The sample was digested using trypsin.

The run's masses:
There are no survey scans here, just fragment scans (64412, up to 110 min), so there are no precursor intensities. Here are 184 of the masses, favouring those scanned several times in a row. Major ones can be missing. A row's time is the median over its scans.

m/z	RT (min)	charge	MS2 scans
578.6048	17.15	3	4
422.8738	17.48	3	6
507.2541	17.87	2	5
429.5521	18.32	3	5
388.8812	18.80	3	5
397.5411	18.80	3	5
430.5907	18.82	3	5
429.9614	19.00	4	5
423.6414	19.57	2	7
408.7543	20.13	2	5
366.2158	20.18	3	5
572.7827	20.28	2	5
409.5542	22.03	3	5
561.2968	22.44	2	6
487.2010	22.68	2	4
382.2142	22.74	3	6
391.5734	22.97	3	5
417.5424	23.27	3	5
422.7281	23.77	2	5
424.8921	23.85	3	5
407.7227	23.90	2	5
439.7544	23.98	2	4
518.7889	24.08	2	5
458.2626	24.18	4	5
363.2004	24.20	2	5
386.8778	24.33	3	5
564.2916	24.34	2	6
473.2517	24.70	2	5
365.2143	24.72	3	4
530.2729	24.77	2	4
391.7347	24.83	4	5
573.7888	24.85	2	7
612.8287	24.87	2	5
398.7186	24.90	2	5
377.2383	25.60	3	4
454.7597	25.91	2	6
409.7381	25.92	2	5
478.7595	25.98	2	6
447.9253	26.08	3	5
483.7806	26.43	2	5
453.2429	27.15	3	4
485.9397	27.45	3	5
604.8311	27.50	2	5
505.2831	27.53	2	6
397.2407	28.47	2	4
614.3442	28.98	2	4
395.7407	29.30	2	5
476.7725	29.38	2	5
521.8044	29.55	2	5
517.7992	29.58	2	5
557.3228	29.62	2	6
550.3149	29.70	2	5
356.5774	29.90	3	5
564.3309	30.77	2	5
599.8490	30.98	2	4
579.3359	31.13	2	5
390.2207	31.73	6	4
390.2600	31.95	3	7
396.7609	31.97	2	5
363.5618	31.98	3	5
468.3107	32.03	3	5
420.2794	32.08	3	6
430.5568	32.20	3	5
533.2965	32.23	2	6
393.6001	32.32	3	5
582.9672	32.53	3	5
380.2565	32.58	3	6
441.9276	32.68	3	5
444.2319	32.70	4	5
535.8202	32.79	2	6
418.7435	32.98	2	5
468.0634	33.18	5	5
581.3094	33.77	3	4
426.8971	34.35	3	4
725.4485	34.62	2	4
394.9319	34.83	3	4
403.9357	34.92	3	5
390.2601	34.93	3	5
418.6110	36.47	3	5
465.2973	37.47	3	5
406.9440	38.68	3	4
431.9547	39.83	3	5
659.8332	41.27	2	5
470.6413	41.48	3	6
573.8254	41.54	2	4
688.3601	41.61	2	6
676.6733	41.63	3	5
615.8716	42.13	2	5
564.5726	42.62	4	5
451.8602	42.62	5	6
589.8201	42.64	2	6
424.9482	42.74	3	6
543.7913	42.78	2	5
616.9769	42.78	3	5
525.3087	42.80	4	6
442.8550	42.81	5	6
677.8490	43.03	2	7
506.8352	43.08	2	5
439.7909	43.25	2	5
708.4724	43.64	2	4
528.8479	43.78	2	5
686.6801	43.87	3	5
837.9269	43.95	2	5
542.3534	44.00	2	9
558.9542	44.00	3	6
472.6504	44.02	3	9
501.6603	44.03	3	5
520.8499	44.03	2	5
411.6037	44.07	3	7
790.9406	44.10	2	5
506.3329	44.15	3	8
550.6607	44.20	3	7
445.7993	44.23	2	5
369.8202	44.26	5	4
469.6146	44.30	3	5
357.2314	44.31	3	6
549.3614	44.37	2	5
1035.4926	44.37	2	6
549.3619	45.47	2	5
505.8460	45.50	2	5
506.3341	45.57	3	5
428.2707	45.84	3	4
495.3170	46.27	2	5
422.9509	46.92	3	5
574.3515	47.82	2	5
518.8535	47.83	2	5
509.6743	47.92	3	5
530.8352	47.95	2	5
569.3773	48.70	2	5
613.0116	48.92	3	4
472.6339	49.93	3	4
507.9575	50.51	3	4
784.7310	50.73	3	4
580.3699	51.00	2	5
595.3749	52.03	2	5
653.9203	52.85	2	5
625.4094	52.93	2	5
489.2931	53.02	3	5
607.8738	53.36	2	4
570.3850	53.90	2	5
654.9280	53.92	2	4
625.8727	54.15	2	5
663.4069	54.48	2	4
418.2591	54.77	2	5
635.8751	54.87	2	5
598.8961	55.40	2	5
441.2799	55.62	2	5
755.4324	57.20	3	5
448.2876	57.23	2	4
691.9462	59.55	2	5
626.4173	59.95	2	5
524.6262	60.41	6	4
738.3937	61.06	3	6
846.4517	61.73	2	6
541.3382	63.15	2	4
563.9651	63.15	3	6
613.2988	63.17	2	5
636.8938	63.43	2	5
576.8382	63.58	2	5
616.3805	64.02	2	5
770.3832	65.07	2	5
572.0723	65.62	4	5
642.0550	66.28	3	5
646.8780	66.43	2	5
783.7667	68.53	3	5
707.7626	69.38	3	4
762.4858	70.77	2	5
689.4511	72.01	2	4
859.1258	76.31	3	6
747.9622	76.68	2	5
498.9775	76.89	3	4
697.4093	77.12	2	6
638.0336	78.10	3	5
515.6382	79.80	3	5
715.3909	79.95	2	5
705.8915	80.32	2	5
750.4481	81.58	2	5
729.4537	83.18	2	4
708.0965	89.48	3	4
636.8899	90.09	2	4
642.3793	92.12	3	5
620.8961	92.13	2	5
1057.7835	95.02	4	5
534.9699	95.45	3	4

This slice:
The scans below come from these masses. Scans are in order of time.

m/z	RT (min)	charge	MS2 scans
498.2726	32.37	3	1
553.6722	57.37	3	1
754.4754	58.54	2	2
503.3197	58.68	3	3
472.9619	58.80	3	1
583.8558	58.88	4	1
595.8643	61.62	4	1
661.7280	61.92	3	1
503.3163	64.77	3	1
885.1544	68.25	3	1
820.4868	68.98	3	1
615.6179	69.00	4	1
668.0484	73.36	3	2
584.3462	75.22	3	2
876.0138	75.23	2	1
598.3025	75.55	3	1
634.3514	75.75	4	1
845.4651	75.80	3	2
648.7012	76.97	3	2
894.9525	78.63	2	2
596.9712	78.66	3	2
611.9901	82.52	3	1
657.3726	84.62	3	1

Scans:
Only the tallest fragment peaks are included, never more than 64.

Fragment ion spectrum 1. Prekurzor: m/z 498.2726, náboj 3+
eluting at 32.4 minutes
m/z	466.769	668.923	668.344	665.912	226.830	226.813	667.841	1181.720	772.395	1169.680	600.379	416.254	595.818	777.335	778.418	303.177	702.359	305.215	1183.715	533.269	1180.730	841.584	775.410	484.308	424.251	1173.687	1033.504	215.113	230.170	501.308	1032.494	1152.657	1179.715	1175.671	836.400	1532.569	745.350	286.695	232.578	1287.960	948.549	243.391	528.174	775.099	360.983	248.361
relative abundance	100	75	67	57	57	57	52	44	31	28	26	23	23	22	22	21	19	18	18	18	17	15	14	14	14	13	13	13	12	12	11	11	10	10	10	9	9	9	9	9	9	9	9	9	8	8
Leading candidate: (tmtpro)-RGVVDETEAGR, 99%
Labelled peaks:
y3	303.18
y5	533.27
y7	777.34
y10	1032.49
b5^2	416.25
b8^2	595.82
y2-NH3	215.11
b2-NH3	501.31
b3-NH3	600.38
intact tag	305.22
y10 M+1	1033.50

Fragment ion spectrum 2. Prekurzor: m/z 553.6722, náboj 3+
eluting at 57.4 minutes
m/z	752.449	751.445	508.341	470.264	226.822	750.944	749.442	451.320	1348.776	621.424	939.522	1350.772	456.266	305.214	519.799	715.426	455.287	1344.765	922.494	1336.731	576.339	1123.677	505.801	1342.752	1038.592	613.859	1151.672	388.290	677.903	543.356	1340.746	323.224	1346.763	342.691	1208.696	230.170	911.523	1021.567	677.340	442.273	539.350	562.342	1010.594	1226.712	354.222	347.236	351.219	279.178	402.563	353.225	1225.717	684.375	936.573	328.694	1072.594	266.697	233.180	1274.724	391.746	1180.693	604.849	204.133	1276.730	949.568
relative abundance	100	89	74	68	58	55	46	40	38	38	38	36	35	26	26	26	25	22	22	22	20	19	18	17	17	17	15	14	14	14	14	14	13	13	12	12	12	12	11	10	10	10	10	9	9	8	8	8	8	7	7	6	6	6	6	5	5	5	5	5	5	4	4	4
Leading candidate: (tmtpro)-RVYSEVLGK(tmtpro), 98%
Labelled peaks:
y1	451.32
y2	508.34
y3	621.42
y6	936.57
b5	939.52
b5^2	470.26
b6	1038.59
b6^2	519.80
b7	1151.67
b7^2	576.34
b8	1208.70
b8^2	604.85
y8-H2O	1180.69
b2-NH3	543.36
b3-H2O^2	353.23
b5-NH3	922.49
b6-NH3	1021.57
a5	911.52
a6	1010.59
a7	1123.68
intact tag	305.21

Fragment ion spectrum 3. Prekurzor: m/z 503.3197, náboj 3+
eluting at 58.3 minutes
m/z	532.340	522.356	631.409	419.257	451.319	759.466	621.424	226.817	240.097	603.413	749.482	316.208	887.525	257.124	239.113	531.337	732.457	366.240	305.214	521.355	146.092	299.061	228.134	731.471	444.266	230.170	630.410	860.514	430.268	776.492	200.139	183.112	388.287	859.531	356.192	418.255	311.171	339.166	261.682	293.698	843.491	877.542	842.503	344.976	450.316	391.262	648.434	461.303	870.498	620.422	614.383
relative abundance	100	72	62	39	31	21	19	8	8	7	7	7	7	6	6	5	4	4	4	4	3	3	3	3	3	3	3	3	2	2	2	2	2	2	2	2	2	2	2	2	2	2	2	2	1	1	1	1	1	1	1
Leading candidate: (tmtpro)-NLVQQVAK(tmtpro), 99%
Labelled peaks:
y1	451.32
y2	522.36
y2^2	261.68
y3	621.42
y4	749.48
y5	877.54
b1	419.26
b2	532.34
b3	631.41
b4	759.47
b5	887.53
y4-H2O	731.47
y4-NH3	732.46
y5-NH3	860.51
b3-NH3	614.38
b5-NH3	870.50
a1	391.26
a3	603.41
a5	859.53
internal VQ-CO	200.14
internal VQ	228.13
internal QQ	257.12
internal VQQ	356.19
intact tag	305.21

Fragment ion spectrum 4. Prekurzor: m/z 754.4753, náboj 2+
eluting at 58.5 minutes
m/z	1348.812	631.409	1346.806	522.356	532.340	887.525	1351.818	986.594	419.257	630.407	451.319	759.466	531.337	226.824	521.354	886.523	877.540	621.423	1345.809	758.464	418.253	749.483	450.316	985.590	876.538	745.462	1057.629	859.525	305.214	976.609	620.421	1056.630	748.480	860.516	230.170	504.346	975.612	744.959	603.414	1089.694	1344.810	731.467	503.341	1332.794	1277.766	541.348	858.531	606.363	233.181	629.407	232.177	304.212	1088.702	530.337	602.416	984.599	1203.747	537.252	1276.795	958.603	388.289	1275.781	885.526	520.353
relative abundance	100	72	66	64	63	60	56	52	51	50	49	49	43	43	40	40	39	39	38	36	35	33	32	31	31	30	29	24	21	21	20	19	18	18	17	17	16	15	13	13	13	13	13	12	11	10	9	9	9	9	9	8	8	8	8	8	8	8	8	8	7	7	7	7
Same neutral mass as scan 3, at another charge and at about the same time. Shared peaks include scan 3's b3, b4, b5, y1, y2, y3, y4 and y5.
Leading candidate: (tmtpro)-NLVQQVAK(tmtpro), 99%
Labelled peaks:
y1	451.32
y2	522.36
y3	621.42
y4	749.48
y5	877.54
y6	976.61
y7	1089.69
b1	419.26
b2	532.34
b3	631.41
b4	759.47
b5	887.53
b6	986.59
b7	1057.63
y4-H2O	731.47
y5-NH3	860.52
a2	504.35
a3	603.41
a5	859.53
a6	958.60
intact tag	305.21

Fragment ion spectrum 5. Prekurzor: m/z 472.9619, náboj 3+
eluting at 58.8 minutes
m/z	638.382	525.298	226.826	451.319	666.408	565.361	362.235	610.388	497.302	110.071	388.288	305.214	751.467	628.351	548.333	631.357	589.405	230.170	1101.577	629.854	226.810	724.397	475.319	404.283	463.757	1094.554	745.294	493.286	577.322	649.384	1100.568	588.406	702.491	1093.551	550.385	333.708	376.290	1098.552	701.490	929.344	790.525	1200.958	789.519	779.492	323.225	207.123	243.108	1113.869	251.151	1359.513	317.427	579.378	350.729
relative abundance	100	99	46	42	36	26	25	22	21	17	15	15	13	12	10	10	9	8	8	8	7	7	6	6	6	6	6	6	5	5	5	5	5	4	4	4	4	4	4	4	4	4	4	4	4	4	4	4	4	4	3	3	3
Leading candidate: (tmtpro)-GYIITNK(tmtpro), 99%
Labelled peaks:
y1	451.32
y2	565.36
y3	666.41
y3^2	333.71
y4	779.49
b1	362.24
b2	525.30
b3	638.38
b4	751.47
y2-NH3	548.33
y3-NH3	649.38
a2	497.30
a3	610.39
intact tag	305.21

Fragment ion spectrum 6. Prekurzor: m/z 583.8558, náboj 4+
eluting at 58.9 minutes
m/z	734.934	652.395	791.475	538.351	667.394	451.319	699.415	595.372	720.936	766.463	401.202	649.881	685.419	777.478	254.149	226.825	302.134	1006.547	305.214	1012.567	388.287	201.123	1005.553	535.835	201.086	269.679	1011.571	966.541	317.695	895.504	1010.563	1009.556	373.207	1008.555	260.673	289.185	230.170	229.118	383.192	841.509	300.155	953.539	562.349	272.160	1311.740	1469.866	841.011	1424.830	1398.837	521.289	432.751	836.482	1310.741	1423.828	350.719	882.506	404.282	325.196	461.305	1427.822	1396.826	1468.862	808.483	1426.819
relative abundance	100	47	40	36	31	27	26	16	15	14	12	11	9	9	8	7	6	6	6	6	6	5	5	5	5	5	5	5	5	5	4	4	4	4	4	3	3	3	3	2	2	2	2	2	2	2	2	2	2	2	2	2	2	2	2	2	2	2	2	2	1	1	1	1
Leading candidate: ALK(tmtpro)EPARPMVAIVGGSK(tmtpro), 99%
Labelled peaks:
y1	451.32
y2	538.35
y2^2	269.68
y3	595.37
y4	652.40
b7^2	535.84
b9^2	649.88
b10^2	699.42
b11	1468.86
b11^2	734.93
b12^2	791.48
b13^2	841.01
y2-H2O^2	260.67
y3-H2O^2	289.19
y4-H2O^2	317.70
internal PAR	325.20
internal K(tmtpro)E	562.35
intact tag	305.21
b13^2 M+1	841.51
b11 M+1	1469.87

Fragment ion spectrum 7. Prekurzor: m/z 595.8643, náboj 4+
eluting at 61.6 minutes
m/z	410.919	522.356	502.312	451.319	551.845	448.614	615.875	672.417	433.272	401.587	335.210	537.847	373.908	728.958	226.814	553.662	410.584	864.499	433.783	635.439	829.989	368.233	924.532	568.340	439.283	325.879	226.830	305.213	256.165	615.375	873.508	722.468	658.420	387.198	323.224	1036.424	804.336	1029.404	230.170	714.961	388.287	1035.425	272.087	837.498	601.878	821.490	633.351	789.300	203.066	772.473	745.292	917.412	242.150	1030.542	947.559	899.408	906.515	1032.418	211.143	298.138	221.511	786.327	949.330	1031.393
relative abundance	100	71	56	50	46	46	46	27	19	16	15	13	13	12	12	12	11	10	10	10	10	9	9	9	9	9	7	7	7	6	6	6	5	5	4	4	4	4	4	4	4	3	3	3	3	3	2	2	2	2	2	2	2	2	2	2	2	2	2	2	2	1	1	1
Leading candidate: (tmtpro)-K(tmtpro)EHVQLLSDSLAK(tmtpro), 99%
Labelled peaks:
y1	451.32
y2	522.36
y3	635.44
y4	722.47
y5	837.50
y6	924.53
b2^2	433.78
b3^2	502.31
b3^3	335.21
b4^2	551.85
b4^3	368.23
b5^2	615.88
b5^3	410.92
b6^2	672.42
b6^3	448.61
b7^2	728.96
b8^2	772.47
b9^2	829.99
b9^3	553.66
b10^2	873.51
y6-H2O	906.52
b10-H2O^2	864.50
internal SD	203.07
internal QL	242.15
intact tag	305.21

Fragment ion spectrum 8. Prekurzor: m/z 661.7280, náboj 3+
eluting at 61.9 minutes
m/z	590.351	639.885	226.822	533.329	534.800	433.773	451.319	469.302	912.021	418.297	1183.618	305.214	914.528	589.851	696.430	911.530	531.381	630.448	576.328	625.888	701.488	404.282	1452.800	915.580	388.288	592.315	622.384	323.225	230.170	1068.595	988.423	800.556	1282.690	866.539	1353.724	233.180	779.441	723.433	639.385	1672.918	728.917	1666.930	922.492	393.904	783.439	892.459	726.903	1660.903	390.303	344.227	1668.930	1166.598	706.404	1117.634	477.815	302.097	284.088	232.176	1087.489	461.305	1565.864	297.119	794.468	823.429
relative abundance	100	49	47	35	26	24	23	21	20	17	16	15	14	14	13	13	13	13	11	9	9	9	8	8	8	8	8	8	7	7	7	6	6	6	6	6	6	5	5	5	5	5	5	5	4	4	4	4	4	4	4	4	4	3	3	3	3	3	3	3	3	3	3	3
Leading candidate: (tmtpro)-LIVAVN(deam)SDASTK(tmtpro)R, 99%
Labelled peaks:
y5	866.54
y5^2	433.77
y7	1068.60
y7^2	534.80
y8	1183.62
y8^2	592.32
y9	1282.69
y10	1353.72
y11	1452.80
y11^2	726.90
y12	1565.86
y12^2	783.44
b1	418.30
b2	531.38
b3	630.45
b4	701.49
b5	800.56
b6	915.58
b8	1117.63
y8-NH3	1166.60
a1	390.30
intact tag	305.21

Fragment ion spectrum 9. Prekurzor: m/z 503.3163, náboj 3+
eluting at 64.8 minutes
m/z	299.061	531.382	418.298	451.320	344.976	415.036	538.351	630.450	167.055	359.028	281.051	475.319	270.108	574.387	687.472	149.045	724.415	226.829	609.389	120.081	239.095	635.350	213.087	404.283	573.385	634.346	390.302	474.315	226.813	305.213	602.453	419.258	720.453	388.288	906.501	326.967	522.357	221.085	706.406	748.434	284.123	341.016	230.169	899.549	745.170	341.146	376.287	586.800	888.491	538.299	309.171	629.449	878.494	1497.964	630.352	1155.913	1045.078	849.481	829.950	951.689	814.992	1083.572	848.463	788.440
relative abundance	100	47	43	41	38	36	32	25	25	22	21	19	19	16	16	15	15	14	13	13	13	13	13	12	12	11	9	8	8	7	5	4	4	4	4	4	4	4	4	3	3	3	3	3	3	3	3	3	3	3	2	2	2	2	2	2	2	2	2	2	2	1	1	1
Leading candidate: (tmtpro)-ILVGPDASK(tmtpro), 99%
Labelled peaks:
y1	451.32
y2	538.35
y3	609.39
y4	724.42
y6	878.49
b1	418.30
b2	531.38
b3	630.45
b4	687.47
b6	899.55
y4-H2O	706.41
a1	390.30
a3	602.45
internal GPD	270.11
internal PDA	284.12
internal GPDA	341.15
intact tag	305.21

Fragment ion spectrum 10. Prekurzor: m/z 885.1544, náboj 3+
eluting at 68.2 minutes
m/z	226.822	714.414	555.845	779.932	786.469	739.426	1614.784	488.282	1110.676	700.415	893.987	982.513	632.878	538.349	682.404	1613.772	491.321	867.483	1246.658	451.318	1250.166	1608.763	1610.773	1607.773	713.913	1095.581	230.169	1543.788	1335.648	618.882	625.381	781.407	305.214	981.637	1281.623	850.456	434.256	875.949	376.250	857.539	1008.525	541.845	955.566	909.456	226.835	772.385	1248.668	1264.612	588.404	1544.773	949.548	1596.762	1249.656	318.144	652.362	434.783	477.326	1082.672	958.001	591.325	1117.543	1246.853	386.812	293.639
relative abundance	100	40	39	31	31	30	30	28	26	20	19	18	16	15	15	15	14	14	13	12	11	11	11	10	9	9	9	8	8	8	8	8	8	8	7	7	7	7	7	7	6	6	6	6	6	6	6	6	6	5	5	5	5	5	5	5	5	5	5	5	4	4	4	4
Leading candidate: (tmtpro)-K(tmtpro)MLEPGYMIDQGGSSK(tmtpro), 99%
Labelled peaks:
y1	451.32
y2	538.35
y3	625.38
y4	682.40
y5	739.43
y6	867.48
y7	982.51
y8	1095.58
y12	1543.79
y12^2	772.39
b2^2	434.78
b3	981.64
b3^2	491.32
b4	1110.68
b4^2	555.85
b6^2	632.88
b7^2	714.41
b8^2	779.93
b10^2	893.99
b11^2	958.00
y6-NH3	850.46
internal PGY	318.14
intact tag	305.21

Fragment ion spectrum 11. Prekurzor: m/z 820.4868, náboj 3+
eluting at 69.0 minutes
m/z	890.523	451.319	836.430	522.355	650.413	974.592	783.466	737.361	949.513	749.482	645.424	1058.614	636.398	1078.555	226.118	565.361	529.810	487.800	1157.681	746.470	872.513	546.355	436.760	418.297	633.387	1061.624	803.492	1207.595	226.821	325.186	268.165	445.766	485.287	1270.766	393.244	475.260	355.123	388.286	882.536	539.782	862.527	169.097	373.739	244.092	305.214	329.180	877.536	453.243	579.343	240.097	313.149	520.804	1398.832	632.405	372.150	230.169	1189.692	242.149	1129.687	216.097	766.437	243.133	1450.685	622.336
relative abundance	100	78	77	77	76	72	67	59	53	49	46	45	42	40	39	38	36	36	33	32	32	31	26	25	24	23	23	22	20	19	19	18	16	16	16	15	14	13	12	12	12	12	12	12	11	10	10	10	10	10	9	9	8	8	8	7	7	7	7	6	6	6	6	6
Leading candidate: (tmtpro)-IQVTGSPAVLQSPQVQAK(tmtpro), 99%
Labelled peaks:
y1	451.32
y2	522.36
y3	650.41
y4	749.48
y5	877.54
y6	974.59
y6^2	487.80
y7	1061.62
y8	1189.69
b1	418.30
b2	546.36
b3	645.42
b4	746.47
b5	803.49
b6	890.52
b8	1058.61
b9	1157.68
b10	1270.77
b11	1398.83
y3-H2O	632.41
y3-NH3	633.39
b6-H2O	872.51
a6	862.53
a9	1129.69
internal PA	169.10
internal QS	216.10
internal PQ	226.12
internal LQ	242.15
internal PAV	268.17
internal QSP	313.15
internal PQV	325.19
internal QVT	329.18
internal PQVQ	453.24
intact tag	305.21

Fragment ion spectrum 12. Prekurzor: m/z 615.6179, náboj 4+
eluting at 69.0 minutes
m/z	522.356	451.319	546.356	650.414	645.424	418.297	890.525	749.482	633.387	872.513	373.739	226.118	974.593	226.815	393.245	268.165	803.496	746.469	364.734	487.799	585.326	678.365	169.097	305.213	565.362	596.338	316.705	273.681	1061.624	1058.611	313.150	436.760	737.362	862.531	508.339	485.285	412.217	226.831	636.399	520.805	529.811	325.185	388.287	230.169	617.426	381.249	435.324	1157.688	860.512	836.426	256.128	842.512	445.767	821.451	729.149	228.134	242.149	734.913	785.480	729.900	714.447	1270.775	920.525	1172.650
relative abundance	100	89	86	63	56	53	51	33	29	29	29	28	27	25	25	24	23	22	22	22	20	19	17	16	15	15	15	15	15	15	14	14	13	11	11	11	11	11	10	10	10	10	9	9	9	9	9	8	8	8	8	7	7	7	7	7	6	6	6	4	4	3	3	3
Same neutral mass as scan 11, at another charge and at about the same time. Recurring here: that scan's b10, y1, y2, y3, y4, y6, y6^2 and y7.
Leading candidate: (tmtpro)-IQVTGSPAVLQSPQVQAK(tmtpro), 99%
Labelled peaks:
y1	451.32
y2	522.36
y3	650.41
y4	749.48
y6	974.59
y6^2	487.80
y7	1061.62
b1	418.30
b2	546.36
b3	645.42
b4	746.47
b5	803.50
b6	890.53
b8	1058.61
b9	1157.69
b10	1270.78
y3-NH3	633.39
y5-NH3	860.51
y8-NH3	1172.65
b6-H2O	872.51
a3	617.43
a6	862.53
internal PA	169.10
internal PQ	226.12
internal QV	228.13
internal LQ	242.15
internal SPA	256.13
internal PAV	268.17
internal QSP	313.15
internal PQV	325.19
internal PAVL	381.25
internal SPQV	412.22
internal PAVLQS	596.34
intact tag	305.21

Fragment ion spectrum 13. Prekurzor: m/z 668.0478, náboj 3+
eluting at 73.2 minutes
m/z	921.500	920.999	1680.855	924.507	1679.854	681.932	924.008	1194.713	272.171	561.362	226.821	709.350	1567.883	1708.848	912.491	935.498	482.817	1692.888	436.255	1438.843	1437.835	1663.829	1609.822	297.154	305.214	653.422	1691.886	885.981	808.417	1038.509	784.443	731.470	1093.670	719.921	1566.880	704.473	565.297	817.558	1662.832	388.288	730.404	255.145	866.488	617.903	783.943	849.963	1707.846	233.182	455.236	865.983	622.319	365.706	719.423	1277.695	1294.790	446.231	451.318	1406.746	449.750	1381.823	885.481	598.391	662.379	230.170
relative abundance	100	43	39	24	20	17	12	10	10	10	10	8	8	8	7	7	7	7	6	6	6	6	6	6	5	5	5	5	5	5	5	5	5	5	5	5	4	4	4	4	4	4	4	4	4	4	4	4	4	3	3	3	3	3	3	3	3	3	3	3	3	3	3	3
Leading candidate: (tmtpro)-MQ(deam)GSVTEFLK(tmtpro)PR, 99%
Labelled peaks:
y2	272.17
y3	704.47
y4	817.56
y5^2	482.82
y6	1093.67
y7	1194.71
y10	1437.84
y10^2	719.42
y11	1566.88
y11^2	783.94
b1	436.26
b2	565.30
b3	622.32
b4	709.35
b5	808.42
b7	1038.51
b10^2	865.98
y2-NH3	255.15
intact tag	305.21
y10^2 M+1	719.92
y11^2 M+1	784.44
b10^2 M+1	866.49
y10 M+1	1438.84
y11 M+1	1567.88

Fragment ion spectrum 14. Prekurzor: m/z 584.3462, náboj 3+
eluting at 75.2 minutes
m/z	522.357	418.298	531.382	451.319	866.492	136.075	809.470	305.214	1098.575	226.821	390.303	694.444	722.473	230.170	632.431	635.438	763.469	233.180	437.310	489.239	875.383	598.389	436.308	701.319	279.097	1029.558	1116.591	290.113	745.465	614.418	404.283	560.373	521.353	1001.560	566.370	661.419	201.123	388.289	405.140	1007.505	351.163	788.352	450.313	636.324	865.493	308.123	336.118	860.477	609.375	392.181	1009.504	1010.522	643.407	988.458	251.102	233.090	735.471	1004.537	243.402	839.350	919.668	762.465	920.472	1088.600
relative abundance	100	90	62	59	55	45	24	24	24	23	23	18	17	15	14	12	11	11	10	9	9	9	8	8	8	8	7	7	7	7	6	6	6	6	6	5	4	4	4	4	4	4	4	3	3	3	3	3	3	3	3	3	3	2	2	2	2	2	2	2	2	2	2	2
Leading candidate: (tmtpro)-IIYDGYSIAK(tmtpro), 99%
Labelled peaks:
y1	451.32
y2	522.36
y3	635.44
y4	722.47
b1	418.30
b2	531.38
b3	694.44
b4	809.47
b5	866.49
b6	1029.56
b7	1116.59
b7-H2O	1098.58
a1	390.30
a6	1001.56
a7	1088.60
internal SI	201.12
internal YS-H2O	233.09
internal YS	251.10
internal YD	279.10
internal GYS-H2O	290.11
internal GYS	308.12
internal YDG	336.12
internal IYD	392.18
Y immonium	136.08
intact tag	305.21
Another precursor seems to contribute: (tmtpro)-VVGTTQDFFK(tmtpro) [z=3] - b3 560.37, y2 598.39, b4 661.42, b5 762.47, y4 860.48

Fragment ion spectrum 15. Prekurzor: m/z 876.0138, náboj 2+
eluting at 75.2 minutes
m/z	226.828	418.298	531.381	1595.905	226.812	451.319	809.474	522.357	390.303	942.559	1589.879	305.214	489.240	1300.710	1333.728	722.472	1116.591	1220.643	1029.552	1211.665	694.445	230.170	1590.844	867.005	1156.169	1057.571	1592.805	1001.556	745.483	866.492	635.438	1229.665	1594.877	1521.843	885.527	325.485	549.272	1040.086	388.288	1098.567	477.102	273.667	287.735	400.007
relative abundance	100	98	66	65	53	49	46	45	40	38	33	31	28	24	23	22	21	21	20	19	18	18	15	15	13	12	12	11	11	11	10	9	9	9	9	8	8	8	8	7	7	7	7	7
Same neutral mass as scan 14, at another charge and at about the same time. Shared peaks include scan 14's b4, b5, b6, b7, y1, y2, y3 and y4.
Leading candidate: (tmtpro)-IIYDGYSIAK(tmtpro), 99%
Labelled peaks:
y1	451.32
y2	522.36
y3	635.44
y4	722.47
y5	885.53
y6	942.56
y7	1057.57
y8	1220.64
y9	1333.73
b1	418.30
b2	531.38
b3	694.45
b4	809.47
b5	866.49
b6	1029.55
b7	1116.59
b8	1229.67
b9	1300.71
b7-H2O	1098.57
b8-H2O	1211.67
a1	390.30
a6	1001.56
prec-H2O^2	867.01
intact tag	305.21

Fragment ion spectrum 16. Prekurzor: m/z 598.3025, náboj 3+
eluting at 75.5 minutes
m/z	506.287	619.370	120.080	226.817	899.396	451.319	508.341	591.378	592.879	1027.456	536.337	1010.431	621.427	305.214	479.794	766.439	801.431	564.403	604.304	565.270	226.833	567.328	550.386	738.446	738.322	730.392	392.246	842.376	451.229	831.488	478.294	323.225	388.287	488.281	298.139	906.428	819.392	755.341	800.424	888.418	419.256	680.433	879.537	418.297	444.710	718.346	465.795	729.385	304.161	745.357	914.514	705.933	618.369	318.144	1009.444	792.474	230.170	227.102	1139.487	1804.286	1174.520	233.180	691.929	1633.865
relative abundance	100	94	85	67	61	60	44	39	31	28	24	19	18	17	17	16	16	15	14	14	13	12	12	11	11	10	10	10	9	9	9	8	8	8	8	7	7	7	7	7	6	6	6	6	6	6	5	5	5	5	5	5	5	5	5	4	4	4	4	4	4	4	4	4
Leading candidate: (tmtpro)-SNLFQGSW(kyn)NFER, 90%
Labelled peaks:
y2	304.16
y3	451.23
y4	565.27
y5	755.34
y6	842.38
y7	899.40
y8	1027.46
y9	1174.52
b1	392.25
b2	506.29
b3	619.37
b4	766.44
y5-NH3	738.32
y8-H2O	1009.44
y8-NH3	1010.43
b2-H2O	488.28
a2	478.29
a3	591.38
a4	738.45
F immonium	120.08
intact tag	305.21

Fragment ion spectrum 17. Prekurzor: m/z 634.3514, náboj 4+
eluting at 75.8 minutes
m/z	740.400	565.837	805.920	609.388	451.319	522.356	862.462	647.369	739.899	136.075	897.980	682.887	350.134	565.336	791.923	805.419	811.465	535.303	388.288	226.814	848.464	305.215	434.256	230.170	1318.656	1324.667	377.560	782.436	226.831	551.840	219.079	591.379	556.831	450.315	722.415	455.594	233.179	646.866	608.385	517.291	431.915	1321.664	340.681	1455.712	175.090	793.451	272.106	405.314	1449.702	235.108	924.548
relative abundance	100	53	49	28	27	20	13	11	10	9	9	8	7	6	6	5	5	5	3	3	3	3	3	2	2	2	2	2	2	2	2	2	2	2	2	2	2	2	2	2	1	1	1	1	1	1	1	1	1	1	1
Leading candidate: (tmtpro)-ETYK(tmtpro)YADMLAMSAK(tmtpro), 99%
Labelled peaks:
y1	451.32
y2	522.36
y3	609.39
y5	811.47
y6	924.55
b1	434.26
b2	535.30
b4^2	565.84
b5^2	647.37
b6^2	682.89
b7^2	740.40
b8^2	805.92
b9^2	862.46
b10^2	897.98
y3-H2O	591.38
y4-H2O	722.42
y5-H2O	793.45
b2-H2O	517.29
b4-H2O^2	556.83
internal MS	219.08
internal YA	235.11
internal YAD	350.13
internal K(tmtpro)YAD	782.44
Y immonium	136.08
intact tag	305.22

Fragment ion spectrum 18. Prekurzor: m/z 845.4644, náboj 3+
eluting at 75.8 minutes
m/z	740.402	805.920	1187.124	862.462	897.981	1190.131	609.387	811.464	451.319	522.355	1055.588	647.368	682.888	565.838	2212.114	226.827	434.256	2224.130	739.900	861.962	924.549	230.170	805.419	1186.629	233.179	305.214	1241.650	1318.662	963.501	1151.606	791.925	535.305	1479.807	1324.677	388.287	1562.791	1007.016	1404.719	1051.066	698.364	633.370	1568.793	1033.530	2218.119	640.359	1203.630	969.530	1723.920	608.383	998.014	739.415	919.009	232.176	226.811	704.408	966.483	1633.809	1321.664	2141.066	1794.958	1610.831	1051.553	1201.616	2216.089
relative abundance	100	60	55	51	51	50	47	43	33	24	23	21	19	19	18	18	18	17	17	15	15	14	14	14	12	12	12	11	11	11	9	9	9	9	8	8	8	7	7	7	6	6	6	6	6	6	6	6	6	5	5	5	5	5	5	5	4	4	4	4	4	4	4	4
The same neutral mass as scan 17, in a different charge state and at about the same time. Shared peaks include that scan's b8^2, b9^2, b10^2, y1, y2, y3, y5 and y6.
Leading candidate: (tmtpro)-ETYK(tmtpro)YADMLAMSAK(tmtpro), 99%
Labelled peaks:
y1	451.32
y2	522.36
y3	609.39
y5	811.46
y6	924.55
y7	1055.59
y9	1241.65
y10	1404.72
y11^2	919.01
y13^2	1051.07
b1	434.26
b2	535.31
b3	698.36
b4^2	565.84
b5^2	647.37
b6^2	682.89
b7	1479.81
b7^2	740.40
b8	1610.83
b8^2	805.92
b9	1723.92
b9^2	862.46
b10	1794.96
b10^2	897.98
b11^2	963.50
b12^2	1007.02
b12-H2O^2	998.01
b13-H2O^2	1033.53
intact tag	305.21

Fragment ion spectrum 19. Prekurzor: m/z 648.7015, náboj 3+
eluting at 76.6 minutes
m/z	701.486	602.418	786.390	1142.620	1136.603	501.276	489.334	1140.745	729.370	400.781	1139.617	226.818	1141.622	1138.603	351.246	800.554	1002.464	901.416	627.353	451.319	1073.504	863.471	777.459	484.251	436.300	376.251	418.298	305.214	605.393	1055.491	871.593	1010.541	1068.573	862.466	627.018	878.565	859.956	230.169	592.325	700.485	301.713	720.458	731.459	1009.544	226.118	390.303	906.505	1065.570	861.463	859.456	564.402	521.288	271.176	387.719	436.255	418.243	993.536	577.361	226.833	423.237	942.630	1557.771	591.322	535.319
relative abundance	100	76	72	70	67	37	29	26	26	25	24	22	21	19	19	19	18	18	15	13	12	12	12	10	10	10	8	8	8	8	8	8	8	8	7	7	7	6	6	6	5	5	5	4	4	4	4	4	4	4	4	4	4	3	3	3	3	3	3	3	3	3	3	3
Leading candidate: (tmtpro)-AILVVAATDGPMPQTR, 99%
Labelled peaks:
y4	501.28
y6	729.37
y7	786.39
y8	901.42
y9	1002.46
y10	1073.50
b1	376.25
b2	489.33
b3	602.42
b4	701.49
b5	800.55
b6	871.59
b7	942.63
y4-NH3	484.25
y10-H2O	1055.49
internal PQ	226.12
intact tag	305.21

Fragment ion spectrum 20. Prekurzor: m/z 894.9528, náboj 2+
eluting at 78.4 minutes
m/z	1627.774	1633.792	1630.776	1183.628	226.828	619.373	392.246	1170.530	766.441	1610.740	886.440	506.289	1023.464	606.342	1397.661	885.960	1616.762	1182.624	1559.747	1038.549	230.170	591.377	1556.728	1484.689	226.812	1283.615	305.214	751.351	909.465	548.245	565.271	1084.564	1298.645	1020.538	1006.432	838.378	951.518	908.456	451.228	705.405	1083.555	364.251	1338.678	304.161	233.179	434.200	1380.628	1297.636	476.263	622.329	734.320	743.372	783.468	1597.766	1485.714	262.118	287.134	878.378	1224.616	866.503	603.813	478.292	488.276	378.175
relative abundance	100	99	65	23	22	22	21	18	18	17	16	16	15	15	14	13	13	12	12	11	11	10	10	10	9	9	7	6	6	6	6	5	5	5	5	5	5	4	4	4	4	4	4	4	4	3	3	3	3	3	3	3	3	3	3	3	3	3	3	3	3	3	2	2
Against scan 16, the neutral mass is about 3.99 Da lighter. Recurring here: scan 16's b1, b2, b3, b4, y2, y3 and y4. Shifted by that mass: scan 16's y5 to 751.35, y6 to 838.38, y8 to 1023.46, y9 to 1170.53.
Leading candidate: (tmtpro)-SNLFQGSWNFER, 99%
Labelled peaks:
y2	304.16
y3	451.23
y4	565.27
y5	751.35
y6	838.38
y8	1023.46
y9	1170.53
y10	1283.62
y11	1397.66
b1	392.25
b2	506.29
b3	619.37
b4	766.44
b6	951.52
b7	1038.55
b9	1338.68
y2-NH3	287.13
y3-NH3	434.20
y4-NH3	548.25
y5-NH3	734.32
y7-NH3	878.38
y8-NH3	1006.43
y11-NH3	1380.63
b2-H2O	488.28
b7-H2O	1020.54
b11-NH3	1597.77
a1	364.25
a2	478.29
a3	591.38
prec-NH3^2	886.44
intact tag	305.21

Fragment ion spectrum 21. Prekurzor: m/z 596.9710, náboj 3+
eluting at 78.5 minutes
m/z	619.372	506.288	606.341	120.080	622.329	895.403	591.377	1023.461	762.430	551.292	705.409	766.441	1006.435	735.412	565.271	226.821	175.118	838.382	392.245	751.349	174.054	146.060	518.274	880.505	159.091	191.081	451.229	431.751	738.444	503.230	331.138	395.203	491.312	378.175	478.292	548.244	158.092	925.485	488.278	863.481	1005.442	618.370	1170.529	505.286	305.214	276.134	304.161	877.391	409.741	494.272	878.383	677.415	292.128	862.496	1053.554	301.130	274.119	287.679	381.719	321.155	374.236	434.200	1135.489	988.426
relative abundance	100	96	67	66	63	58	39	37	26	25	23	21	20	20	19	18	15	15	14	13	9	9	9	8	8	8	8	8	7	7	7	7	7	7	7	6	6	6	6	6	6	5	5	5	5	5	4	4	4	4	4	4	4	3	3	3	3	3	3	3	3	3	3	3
The same neutral mass as scan 20, in a different charge state and at about the same time. The peaks in common include that scan's b4, y2, y3, y4, y5, y6, y8 and y9.
Leading candidate: (tmtpro)-SNLFQGSWNFER, 99%
Labelled peaks:
y1	175.12
y2	304.16
y3	451.23
y4	565.27
y5	751.35
y6	838.38
y7	895.40
y8	1023.46
y9	1170.53
b1	392.25
b2	506.29
b3	619.37
b4	766.44
y1-NH3	158.09
y3-NH3	434.20
y4-NH3	548.24
y7-H2O	877.39
y7-NH3	878.38
y8-H2O	1005.44
y8-NH3	1006.44
y8-H2O^2	503.23
b2-H2O	488.28
a2	478.29
a3	591.38
a4	738.44
internal SW	274.12
internal FQ	276.13
internal WN	301.13
internal GSW	331.14
F immonium	120.08
W immonium	159.09
intact tag	305.21

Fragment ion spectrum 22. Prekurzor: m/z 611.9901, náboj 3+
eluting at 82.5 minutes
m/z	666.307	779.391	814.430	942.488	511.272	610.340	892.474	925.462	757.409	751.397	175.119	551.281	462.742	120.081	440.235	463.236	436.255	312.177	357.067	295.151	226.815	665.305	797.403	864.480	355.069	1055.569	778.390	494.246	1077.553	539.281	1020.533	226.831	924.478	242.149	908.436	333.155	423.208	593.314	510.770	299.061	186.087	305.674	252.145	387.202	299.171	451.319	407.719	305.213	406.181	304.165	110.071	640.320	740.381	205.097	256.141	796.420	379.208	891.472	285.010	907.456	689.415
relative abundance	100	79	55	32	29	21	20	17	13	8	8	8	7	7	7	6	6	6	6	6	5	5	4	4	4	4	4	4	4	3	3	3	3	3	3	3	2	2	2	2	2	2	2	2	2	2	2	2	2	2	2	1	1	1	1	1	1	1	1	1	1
Leading candidate: (tmtpro)-MDDLLQGFVAQHR, 99%
Labelled peaks:
y1	175.12
y2	312.18
y3	440.24
y4	511.27
y4^2	256.14
y5	610.34
y5^2	305.67
y6	757.41
y6^2	379.21
y7	814.43
y7^2	407.72
y8	942.49
y9	1055.57
b1	436.26
b2	551.28
b3	666.31
b4	779.39
b5	892.47
b6	1020.53
b7	1077.55
y2-NH3	295.15
y3-NH3	423.21
y4-NH3	494.25
y5-NH3	593.31
y6-NH3	740.38
y7-NH3	797.40
y8-NH3	925.46
y8-NH3^2	463.24
a4	751.40
a5	864.48
internal QG	186.09
internal GF	205.10
internal LQ	242.15
internal LQG	299.17
internal GFV	304.17
internal QGF	333.16
H immonium	110.07
F immonium	120.08
intact tag	305.21

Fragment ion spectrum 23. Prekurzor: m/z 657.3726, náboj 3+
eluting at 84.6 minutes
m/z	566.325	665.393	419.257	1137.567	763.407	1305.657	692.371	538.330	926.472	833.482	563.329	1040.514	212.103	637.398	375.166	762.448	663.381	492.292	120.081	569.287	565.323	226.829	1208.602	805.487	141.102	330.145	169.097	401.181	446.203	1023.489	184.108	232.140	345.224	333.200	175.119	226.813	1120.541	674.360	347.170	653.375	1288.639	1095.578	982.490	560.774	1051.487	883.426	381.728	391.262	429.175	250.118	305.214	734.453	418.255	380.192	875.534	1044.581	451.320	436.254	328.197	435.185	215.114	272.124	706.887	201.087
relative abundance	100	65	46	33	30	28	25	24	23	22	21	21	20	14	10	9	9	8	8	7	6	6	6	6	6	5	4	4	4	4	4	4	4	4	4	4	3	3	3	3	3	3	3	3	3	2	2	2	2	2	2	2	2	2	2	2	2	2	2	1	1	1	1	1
Leading candidate: (tmtpro)-MINVLLVDDHELVR, 90%
Labelled peaks:
y1	175.12
y5	653.38
y7	883.43
y8	982.49
y9	1095.58
b1	436.25
b3	663.38
b4	762.45
b5	875.53
a4	734.45
intact tag	305.21
Another precursor seems to contribute: (tmtpro)-NFVPAPNYAEAFLGR [z=3] - y2 232.14, y3 345.22, y4 492.29, y5 563.33, b2 566.33, b3 665.39, y6 692.37, y7 763.41, b5 833.48, y8 926.47, y9 1040.51, b7 1044.58, y10 1137.57, y11 1208.60, y12 1305.66

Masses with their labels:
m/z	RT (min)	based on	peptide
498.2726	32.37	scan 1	(tmtpro)-RGVVDETEAGR
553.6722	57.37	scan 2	(tmtpro)-RVYSEVLGK(tmtpro)
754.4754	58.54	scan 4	(tmtpro)-NLVQQVAK(tmtpro)
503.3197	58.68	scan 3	(tmtpro)-NLVQQVAK(tmtpro)
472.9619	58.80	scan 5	(tmtpro)-GYIITNK(tmtpro)
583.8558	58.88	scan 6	ALK(tmtpro)EPARPMVAIVGGSK(tmtpro)
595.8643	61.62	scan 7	(tmtpro)-K(tmtpro)EHVQLLSDSLAK(tmtpro)
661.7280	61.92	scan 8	(tmtpro)-LIVAVN(deam)SDASTK(tmtpro)R
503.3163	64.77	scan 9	(tmtpro)-ILVGPDASK(tmtpro)
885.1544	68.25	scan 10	(tmtpro)-K(tmtpro)MLEPGYMIDQGGSSK(tmtpro)
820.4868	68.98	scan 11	(tmtpro)-IQVTGSPAVLQSPQVQAK(tmtpro)
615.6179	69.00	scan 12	(tmtpro)-IQVTGSPAVLQSPQVQAK(tmtpro)
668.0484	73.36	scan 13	(tmtpro)-MQ(deam)GSVTEFLK(tmtpro)PR
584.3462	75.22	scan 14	(tmtpro)-IIYDGYSIAK(tmtpro)
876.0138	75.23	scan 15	(tmtpro)-IIYDGYSIAK(tmtpro)
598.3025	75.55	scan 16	(tmtpro)-SNLFQGSW(kyn)NFER
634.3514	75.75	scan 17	(tmtpro)-ETYK(tmtpro)YADMLAMSAK(tmtpro)
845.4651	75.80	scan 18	(tmtpro)-ETYK(tmtpro)YADMLAMSAK(tmtpro)
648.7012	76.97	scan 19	(tmtpro)-AILVVAATDGPMPQTR
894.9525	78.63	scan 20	(tmtpro)-SNLFQGSWNFER
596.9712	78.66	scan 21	(tmtpro)-SNLFQGSWNFER
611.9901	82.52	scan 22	(tmtpro)-MDDLLQGFVAQHR
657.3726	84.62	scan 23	(tmtpro)-MINVLLVDDHELVR